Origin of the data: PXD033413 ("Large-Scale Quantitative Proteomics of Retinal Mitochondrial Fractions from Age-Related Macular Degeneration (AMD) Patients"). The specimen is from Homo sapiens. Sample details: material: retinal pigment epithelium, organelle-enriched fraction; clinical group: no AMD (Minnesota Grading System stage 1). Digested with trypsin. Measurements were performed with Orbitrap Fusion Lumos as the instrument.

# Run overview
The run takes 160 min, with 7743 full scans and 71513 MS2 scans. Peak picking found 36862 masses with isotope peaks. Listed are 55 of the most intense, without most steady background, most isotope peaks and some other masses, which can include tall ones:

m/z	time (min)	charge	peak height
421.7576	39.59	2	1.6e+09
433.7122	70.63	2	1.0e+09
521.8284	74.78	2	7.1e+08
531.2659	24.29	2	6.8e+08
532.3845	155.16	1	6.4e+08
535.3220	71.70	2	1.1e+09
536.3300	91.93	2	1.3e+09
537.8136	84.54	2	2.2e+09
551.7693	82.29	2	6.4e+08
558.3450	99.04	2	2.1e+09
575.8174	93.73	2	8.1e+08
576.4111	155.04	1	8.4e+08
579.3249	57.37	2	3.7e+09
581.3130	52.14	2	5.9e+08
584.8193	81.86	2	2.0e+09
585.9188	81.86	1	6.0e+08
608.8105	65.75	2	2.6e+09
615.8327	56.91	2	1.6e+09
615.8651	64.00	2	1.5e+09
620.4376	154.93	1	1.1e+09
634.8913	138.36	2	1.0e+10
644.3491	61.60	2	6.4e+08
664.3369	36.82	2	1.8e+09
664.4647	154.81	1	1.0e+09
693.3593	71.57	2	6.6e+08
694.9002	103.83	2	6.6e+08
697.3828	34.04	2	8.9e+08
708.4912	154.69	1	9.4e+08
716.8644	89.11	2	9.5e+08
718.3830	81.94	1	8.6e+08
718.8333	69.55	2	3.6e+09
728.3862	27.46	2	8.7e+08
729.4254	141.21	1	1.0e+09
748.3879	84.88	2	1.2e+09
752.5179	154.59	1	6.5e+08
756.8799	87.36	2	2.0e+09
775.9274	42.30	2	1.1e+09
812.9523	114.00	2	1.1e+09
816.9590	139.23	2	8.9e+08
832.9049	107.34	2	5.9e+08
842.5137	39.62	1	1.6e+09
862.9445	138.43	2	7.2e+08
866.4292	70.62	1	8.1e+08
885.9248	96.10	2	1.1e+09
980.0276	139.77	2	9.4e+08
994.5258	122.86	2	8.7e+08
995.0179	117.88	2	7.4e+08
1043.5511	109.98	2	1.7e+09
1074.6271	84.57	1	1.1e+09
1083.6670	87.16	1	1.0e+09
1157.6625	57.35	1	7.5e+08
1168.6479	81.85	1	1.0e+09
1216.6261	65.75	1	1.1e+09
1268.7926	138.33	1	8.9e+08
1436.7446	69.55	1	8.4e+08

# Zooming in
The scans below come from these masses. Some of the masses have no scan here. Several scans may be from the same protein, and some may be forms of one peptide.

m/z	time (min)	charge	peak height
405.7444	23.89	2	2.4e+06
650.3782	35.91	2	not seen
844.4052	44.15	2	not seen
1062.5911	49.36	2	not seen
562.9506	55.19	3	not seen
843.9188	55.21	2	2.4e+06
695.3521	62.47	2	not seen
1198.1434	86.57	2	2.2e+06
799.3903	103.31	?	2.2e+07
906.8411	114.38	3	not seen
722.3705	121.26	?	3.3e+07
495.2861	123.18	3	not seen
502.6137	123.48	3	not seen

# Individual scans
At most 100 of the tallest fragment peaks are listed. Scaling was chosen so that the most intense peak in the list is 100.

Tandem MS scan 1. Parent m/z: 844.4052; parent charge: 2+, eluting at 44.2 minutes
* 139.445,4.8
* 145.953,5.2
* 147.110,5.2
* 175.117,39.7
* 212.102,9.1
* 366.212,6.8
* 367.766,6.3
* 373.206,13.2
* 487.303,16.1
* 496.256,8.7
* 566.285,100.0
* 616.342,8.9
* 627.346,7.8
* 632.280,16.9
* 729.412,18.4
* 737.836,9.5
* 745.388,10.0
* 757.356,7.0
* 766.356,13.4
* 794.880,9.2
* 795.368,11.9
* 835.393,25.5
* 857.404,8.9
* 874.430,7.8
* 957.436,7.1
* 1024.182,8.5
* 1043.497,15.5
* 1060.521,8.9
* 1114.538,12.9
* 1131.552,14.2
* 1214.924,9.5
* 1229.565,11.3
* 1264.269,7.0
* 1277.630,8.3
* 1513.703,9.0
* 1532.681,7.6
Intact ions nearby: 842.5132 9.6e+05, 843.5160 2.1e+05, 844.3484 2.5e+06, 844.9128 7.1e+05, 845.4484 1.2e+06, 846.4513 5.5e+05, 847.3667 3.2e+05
Labelled peaks:
175.117  y1
487.303  y4
616.342  y5
745.388  y6
874.430  y7
1060.521  y9
1131.552  y10
566.285  y10++
737.836  y13++
766.356  y14++
794.880  y15++
1513.703  b15
757.356  b15++
857.404  y7-NH3
1043.497  y9-NH3
1114.538  y10-NH3
1229.565  y11-NH3
835.393  precursor-H2O++
212.102  int. GGP
Candidates:
- VGGPMDASVEEEGVRR: 99%

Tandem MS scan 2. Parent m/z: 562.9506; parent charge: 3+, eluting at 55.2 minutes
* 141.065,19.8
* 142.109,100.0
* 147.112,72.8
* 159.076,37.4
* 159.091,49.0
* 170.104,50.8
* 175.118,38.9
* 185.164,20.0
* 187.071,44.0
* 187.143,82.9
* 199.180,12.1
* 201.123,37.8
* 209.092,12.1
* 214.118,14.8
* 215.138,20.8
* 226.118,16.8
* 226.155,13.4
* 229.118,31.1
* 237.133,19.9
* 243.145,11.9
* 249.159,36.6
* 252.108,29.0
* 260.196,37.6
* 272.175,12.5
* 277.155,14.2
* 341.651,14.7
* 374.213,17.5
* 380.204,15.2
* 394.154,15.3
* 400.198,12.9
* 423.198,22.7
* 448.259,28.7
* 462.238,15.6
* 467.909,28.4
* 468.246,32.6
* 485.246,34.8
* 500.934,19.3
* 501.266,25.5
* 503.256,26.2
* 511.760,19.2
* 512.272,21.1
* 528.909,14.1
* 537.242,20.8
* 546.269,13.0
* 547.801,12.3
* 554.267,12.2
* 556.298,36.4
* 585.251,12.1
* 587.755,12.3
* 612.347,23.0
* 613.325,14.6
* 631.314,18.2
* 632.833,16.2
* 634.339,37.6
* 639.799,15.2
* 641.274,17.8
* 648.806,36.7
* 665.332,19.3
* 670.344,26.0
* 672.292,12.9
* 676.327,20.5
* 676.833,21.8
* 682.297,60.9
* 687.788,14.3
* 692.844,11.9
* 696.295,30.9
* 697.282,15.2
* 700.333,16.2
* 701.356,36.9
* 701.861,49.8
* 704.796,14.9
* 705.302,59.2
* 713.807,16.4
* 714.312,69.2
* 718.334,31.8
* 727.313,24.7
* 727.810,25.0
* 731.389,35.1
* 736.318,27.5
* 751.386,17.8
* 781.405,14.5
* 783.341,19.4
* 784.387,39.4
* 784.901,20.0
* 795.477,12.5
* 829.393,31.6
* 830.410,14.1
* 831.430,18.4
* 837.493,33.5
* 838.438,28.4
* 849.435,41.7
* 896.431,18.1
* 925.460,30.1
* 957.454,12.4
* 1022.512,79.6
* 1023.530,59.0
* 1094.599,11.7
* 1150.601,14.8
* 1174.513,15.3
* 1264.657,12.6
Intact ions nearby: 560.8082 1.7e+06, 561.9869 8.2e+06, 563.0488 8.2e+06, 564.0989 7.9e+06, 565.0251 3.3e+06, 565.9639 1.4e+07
Labelled peaks:
147.112  y1
260.196  y2
448.259  y4
634.339  y5
781.405  y6
838.438  y7
925.460  y8
1022.512  y9
511.760  y9++
1150.601  y10
1264.657  y11
632.833  y11++
701.356  y12++
467.909  y12+++
500.934  y13+++
187.071  b2
423.198  b4
537.242  b5
665.332  b6
849.435  b8
648.806  b12++
374.213  y3-NH3
503.256  y9-NH3++
692.844  y12-NH3++
639.799  b12-H2O++
159.076  a2
380.204  int. HNK
159.091  imm. W
468.246  y12+++ M+1
501.266  y13+++ M+1
701.861  y12++ M+1
Candidates:
- GEVHNKPSGFWGMIK: 99%

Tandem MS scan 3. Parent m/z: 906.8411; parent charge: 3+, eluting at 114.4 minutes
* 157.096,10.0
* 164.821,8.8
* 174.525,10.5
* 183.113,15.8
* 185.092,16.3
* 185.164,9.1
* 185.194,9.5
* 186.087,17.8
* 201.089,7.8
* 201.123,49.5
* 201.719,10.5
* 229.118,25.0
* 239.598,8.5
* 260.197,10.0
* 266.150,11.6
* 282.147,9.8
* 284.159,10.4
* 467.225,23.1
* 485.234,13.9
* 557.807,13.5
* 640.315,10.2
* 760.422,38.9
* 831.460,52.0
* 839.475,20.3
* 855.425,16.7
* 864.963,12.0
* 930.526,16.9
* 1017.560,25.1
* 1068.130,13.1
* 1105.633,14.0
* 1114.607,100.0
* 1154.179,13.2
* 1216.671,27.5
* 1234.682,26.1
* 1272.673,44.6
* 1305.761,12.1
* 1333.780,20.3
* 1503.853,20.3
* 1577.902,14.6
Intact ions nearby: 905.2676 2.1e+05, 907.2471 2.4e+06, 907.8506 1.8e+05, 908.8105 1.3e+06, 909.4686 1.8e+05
Labelled peaks:
260.197  y2
760.422  y7
831.460  y8
930.526  y9
1017.560  y10
1114.607  y11
557.807  y11++
1272.673  y13
1068.130  y21++
229.118  b2
485.234  b5
839.475  b8
1234.682  b12
1333.780  b13
1503.853  b15
282.147  b3-H2O
467.225  b5-H2O
1216.671  b12-H2O
201.123  a2
1305.761  a13
157.096  int. PS-CO
185.092  int. PS
186.087  int. AN
266.150  int. PSV-H2O
284.159  int. PSV
Candidates:
- EVANAVVRPLGQVLGTPSVAGSENLLK: 99%

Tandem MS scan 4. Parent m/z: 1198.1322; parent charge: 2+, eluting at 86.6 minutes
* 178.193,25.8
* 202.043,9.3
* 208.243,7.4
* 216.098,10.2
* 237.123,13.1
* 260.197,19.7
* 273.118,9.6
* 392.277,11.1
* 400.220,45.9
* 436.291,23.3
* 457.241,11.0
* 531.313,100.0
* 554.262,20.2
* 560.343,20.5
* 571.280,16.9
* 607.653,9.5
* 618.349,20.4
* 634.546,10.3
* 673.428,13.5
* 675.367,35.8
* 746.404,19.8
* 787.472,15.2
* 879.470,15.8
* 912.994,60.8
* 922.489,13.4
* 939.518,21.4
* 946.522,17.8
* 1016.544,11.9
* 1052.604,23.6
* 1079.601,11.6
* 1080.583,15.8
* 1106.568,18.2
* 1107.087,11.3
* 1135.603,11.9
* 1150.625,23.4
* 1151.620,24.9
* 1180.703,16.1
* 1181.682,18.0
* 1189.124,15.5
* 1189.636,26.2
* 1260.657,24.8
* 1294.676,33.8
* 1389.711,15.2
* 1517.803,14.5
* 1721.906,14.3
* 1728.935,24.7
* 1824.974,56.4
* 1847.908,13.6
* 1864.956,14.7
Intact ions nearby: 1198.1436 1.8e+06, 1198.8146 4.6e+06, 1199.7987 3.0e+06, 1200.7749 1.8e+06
Labelled peaks:
260.197  y2
531.313  y5
618.349  y6
675.367  y7
746.404  y8
946.522  y10
1260.657  y12
1389.711  y13
1517.803  y14
1824.974  y17
912.994  y17++
400.220  b4
457.241  b5
571.280  b6
1135.603  b11
1864.956  b18
554.262  b6-NH3
1847.908  b18-NH3
1189.124  precursor-H2O++
1189.636  precursor-NH3++
216.098  int. SQ
273.118  int. SQG
436.291  int. PPLK
Candidates:
- LASQGNPPLKEWQSLAGSPSSKL: 99%

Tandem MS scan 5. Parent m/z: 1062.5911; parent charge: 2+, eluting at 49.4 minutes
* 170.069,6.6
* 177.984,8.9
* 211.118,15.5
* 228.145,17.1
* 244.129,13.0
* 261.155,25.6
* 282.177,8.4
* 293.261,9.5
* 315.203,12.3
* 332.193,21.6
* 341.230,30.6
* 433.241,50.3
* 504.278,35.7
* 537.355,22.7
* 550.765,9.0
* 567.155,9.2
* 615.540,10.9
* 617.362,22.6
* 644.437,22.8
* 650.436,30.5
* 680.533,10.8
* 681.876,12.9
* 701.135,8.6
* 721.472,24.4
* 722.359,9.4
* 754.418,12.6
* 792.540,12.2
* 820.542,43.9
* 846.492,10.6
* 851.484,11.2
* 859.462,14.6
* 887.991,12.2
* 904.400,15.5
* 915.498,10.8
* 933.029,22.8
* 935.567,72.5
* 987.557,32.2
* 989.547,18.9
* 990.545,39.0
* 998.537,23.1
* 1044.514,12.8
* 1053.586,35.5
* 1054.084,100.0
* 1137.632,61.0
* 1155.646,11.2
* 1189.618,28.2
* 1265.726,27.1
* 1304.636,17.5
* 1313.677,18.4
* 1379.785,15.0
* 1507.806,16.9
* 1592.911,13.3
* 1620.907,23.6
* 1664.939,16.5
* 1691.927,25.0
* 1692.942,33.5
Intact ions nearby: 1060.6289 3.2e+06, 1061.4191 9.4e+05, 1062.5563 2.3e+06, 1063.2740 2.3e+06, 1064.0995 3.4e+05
Labelled peaks:
261.155  y2
332.193  y3
433.241  y4
504.278  y5
617.362  y6
859.462  y8
987.557  y9
1189.618  y11
1304.636  y12
228.145  b2
341.230  b3
537.355  b5
650.436  b6
721.472  b7
820.542  b8
935.567  b9
1137.632  b11
1265.726  b12
1507.806  b14
754.418  b14++
1620.907  b15
1691.927  b16
989.547  b19++
244.129  y2-NH3
211.118  b2-NH3
681.876  b13-NH3++
887.991  b17-H2O++
1592.911  a15
1053.586  precursor-H2O++
1054.084  precursor-NH3++
1692.942  b16 M+1
Candidates:
- ARIPVIAVDSDKNQLATANK: 99%

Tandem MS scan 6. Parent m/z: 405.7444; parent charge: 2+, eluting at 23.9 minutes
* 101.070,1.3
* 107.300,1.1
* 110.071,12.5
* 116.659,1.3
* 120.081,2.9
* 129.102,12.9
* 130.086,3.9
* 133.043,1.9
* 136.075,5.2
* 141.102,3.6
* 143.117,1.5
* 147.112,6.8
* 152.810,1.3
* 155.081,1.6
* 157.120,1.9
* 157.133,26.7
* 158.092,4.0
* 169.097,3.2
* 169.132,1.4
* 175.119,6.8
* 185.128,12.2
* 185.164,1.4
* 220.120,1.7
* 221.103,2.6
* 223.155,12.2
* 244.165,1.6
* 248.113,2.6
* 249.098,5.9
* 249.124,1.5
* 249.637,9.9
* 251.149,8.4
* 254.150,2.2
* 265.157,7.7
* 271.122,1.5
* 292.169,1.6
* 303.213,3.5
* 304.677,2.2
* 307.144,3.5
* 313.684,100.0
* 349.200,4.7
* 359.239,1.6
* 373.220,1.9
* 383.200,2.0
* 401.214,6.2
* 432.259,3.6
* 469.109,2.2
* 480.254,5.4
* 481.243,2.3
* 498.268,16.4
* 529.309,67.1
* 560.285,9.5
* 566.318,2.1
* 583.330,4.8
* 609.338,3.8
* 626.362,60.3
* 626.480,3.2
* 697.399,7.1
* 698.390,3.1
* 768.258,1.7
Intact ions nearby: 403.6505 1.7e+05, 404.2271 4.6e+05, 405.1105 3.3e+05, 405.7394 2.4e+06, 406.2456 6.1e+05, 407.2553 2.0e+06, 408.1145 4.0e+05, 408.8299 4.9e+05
Labelled peaks:
147.112  y1
303.213  y2
432.259  y3
529.309  y4
265.157  y4++
626.362  y5
313.684  y5++
697.399  y6
349.200  y6++
185.128  b2
129.102  y1-H2O
130.086  y1-NH3
609.338  y5-NH3
304.677  y5-H2O++
157.133  a2
141.102  int. AP-CO
169.097  int. AP
383.200  int. PER
480.254  int. PPER
Candidates:
- IAPPERK: 99%

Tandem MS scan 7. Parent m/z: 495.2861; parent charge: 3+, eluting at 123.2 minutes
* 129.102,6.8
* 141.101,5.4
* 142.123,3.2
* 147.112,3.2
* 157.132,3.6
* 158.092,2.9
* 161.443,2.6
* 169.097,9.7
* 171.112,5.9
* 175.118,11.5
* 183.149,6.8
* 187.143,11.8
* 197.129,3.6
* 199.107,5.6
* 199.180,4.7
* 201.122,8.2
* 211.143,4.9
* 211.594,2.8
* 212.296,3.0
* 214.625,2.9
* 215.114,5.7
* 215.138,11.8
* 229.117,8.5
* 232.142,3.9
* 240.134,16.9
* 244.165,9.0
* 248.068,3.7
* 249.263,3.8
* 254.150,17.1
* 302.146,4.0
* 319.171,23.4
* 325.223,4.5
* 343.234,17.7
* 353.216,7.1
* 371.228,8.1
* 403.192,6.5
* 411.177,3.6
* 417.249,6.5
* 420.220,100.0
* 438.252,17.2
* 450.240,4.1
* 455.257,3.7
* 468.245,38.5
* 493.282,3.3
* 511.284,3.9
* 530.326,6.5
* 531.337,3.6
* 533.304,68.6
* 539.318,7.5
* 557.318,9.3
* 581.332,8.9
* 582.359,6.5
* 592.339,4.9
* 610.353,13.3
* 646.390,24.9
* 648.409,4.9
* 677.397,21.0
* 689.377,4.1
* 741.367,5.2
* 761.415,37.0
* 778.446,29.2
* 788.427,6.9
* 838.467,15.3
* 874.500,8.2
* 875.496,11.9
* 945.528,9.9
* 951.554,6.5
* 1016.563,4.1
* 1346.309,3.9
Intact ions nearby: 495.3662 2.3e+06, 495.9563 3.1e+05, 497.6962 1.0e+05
Labelled peaks:
175.118  y1
232.142  y2
319.171  y3
420.220  y4
533.304  y5
646.390  y6
761.415  y7
874.500  y8
945.528  y9
1016.563  y10
557.318  y11++
215.138  b2
371.228  b4
539.318  b6
610.353  b7
838.467  b9
951.554  b10
158.092  y1-NH3
215.114  y2-NH3
302.146  y3-NH3
403.192  y4-NH3
197.129  b2-H2O
254.150  b3-H2O
353.216  b4-H2O
592.339  b7-H2O
187.143  a2
244.165  a3
343.234  a4
582.359  a7
141.101  int. PA-CO
169.097  int. PA
201.122  int. LD-CO
229.117  int. LD
240.134  int. PAA
468.245  int. PAALD
581.332  int. PAALDL
Candidates:
- LTGVPAALDLITSGR: 99%

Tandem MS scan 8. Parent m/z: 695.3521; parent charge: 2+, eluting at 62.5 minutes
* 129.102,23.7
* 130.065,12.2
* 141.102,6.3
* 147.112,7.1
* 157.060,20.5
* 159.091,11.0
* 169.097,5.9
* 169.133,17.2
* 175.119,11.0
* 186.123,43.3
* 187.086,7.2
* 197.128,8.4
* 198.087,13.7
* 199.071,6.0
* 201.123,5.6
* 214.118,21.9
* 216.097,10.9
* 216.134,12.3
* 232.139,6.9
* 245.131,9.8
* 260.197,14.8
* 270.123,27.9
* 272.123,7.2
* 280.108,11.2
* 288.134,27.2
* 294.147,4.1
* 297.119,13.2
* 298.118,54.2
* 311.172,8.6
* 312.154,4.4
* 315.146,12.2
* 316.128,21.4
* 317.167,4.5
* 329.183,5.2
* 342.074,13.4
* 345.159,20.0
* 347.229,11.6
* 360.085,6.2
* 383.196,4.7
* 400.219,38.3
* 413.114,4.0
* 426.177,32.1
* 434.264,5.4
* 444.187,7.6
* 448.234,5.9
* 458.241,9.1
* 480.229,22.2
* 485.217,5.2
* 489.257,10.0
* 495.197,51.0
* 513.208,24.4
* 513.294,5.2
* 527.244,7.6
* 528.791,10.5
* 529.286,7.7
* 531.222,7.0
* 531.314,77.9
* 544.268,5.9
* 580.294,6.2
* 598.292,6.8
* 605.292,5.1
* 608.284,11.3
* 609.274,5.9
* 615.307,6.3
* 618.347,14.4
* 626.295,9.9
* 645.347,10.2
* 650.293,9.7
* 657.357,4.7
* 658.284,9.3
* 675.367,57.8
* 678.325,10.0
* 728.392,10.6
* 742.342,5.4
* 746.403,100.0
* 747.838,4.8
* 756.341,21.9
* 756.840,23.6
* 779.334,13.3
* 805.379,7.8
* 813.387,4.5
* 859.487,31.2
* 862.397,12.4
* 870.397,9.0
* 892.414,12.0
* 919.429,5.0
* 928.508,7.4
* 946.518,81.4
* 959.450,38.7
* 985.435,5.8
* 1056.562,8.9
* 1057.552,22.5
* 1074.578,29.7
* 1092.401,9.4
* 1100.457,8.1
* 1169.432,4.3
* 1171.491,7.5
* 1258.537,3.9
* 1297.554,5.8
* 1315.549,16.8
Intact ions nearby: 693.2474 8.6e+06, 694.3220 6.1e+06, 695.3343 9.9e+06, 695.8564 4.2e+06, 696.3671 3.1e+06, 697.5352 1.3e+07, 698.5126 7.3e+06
Compared with scan 4, the neutral mass is about 1005.56 Da lighter. Shared peaks include that scan's y2, y5, y6, y7, y8 and y10.
Labelled peaks:
260.197  y2
347.229  y3
434.264  y4
531.314  y5
618.347  y6
675.367  y7
746.403  y8
859.487  y9
946.518  y10
1074.578  y11
316.128  b2
444.187  b3
531.222  b4
657.357  y7-H2O
329.183  y7-H2O++
728.392  y8-H2O
928.508  y10-H2O
1056.562  y11-H2O
1057.552  y11-NH3
528.791  y11-H2O++
298.118  b2-H2O
426.177  b3-H2O
513.208  b4-H2O
626.295  b5-H2O
288.134  a2
198.087  int. QS-H2O
201.123  int. SL
216.097  int. QS
216.134  int. SK
272.123  int. SPS
315.146  int. WQ
400.219  int. QSLA
159.091  imm. W
Candidates:
- EWQSLAGSPSSKL: 99%
Likely also present: NVMLLPVGSADDGAHSQNEK [z=3] - y1 147.112, b2 214.118, b3 345.159, b4 458.241, y5 605.292, y6 742.342, y7 813.387, y9 985.435, y10 1100.457, y11 1171.491, y12 1258.537, y13 1315.549

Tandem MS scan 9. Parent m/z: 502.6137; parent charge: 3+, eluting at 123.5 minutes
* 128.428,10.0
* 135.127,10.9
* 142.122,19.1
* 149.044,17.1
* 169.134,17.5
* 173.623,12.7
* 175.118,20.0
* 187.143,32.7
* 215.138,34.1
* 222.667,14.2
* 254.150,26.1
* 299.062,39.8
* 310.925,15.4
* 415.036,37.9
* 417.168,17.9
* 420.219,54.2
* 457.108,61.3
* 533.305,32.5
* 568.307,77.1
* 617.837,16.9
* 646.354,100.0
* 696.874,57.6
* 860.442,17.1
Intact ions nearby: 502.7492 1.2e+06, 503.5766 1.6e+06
Relative to scan 7, the neutral mass is about 21.98 Da heavier. Shared peaks include scan 7's b2, y1, y4 and y5. Moved by the same mass, divided by the ion's charge: scan 7's b9 to 860.442, y11++ to 568.307.
Labelled peaks:
175.118  y1
420.219  y4
533.305  y5
568.307  y11++
617.837  y12++
646.354  y13++
696.874  y14++
215.138  b2
860.442  b9
254.150  b3-H2O
187.143  a2
Candidates:
- LTGVPAALDLITSGR + a sodium ion in place of a proton (+21.982 Da) (site open): 90%

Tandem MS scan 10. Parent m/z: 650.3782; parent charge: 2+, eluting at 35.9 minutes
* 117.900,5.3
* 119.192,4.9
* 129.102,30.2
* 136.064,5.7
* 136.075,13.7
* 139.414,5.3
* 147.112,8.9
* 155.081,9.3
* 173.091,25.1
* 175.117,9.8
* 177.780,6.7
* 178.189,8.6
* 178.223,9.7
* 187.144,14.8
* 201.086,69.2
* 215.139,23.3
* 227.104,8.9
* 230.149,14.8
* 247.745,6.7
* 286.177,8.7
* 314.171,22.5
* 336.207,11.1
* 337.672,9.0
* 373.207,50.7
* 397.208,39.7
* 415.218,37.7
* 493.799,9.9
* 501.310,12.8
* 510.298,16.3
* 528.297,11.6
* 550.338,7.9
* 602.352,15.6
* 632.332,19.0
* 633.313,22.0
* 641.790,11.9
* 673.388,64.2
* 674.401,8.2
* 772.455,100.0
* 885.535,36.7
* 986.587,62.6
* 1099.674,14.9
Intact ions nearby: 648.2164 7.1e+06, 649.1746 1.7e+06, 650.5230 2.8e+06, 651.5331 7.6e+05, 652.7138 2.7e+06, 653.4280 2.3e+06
Labelled peaks:
147.112  y1
373.207  y3
501.310  y4
602.352  y5
673.388  y6
772.455  y7
885.535  y8
986.587  y9
493.799  y9++
1099.674  y10
550.338  y10++
201.086  b2
314.171  b3
415.218  b4
528.297  b5
129.102  y1-H2O
397.208  b4-H2O
510.298  b5-H2O
173.091  a2
286.177  a3
187.144  int. IT-CO
215.139  int. IT
227.104  int. PE
230.149  int. TK
Candidates:
- AEITLVATKPEK: 99%

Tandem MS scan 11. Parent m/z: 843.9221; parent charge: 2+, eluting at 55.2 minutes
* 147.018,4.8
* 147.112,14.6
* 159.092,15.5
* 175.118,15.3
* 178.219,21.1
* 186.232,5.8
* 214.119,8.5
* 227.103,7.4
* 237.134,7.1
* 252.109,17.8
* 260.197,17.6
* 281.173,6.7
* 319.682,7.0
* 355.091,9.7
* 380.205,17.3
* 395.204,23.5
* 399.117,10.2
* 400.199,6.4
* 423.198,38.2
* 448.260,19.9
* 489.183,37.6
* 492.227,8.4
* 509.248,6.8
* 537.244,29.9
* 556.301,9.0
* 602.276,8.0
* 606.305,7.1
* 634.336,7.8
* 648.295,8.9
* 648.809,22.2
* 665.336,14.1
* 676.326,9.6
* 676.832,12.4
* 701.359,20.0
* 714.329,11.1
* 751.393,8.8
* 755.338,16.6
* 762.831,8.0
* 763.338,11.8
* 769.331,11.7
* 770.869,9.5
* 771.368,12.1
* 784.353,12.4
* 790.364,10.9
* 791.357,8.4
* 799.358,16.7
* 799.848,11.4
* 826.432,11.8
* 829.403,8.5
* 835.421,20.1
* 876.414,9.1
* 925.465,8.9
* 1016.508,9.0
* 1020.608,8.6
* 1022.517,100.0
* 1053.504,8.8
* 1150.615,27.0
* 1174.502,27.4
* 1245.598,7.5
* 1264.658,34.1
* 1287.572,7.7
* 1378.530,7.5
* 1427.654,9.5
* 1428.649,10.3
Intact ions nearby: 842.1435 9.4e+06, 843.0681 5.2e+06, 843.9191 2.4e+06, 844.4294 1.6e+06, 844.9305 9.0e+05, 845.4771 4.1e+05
Same neutral mass as scan 2, in a different charge state and at about the same time. Shared peaks include that scan's y2, y4, y5, y8, y9, y10, y11 and y12++.
Labelled peaks:
147.112  y1
260.197  y2
448.260  y4
634.336  y5
925.465  y8
1022.517  y9
1150.615  y10
1264.658  y11
701.359  y12++
423.198  b4
537.244  b5
665.336  b6
1053.504  b10
648.809  b12++
1427.654  b13
714.329  b13++
770.869  b14++
395.204  a4
509.248  a5
835.421  precursor-NH3++
237.134  int. VH
252.109  int. HN
380.205  int. HNK
159.092  imm. W
771.368  b14++ M+1
1428.649  b13 M+1
Candidates:
- GEVHNKPSGFWGMIK: 99%

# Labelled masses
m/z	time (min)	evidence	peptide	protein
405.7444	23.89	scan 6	IAPPERK	ACTG1 (or a close relative)
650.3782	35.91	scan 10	AEITLVATKPEK	COPG2
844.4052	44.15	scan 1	VGGPMDASVEEEGVRR	CST3
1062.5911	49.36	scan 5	ARIPVIAVDSDKNQLATANK	EHHADH
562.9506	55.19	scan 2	GEVHNKPSGFWGMIK	GPR89A
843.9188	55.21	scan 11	GEVHNKPSGFWGMIK	GPR89A
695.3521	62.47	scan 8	EWQSLAGSPSSKL	EHHADH
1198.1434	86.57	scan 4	LASQGNPPLKEWQSLAGSPSSKL	EHHADH
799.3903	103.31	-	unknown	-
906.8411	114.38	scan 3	EVANAVVRPLGQVLGTPSVAGSENLLK	RALGAPB
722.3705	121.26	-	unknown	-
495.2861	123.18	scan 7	LTGVPAALDLITSGR	EHHADH
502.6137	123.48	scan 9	LTGVPAALDLITSGR with a sodium ion in place of a proton (+21.982 Da); the site is not settled	EHHADH

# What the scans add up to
- Scans 4, 5, 7, 8 and 9: 4 peptides of Peroxisomal bifunctional enzyme (EHHADH, Q08426). These scans cover residues 142-156, 319-338 and 701-723 of its 723 residues.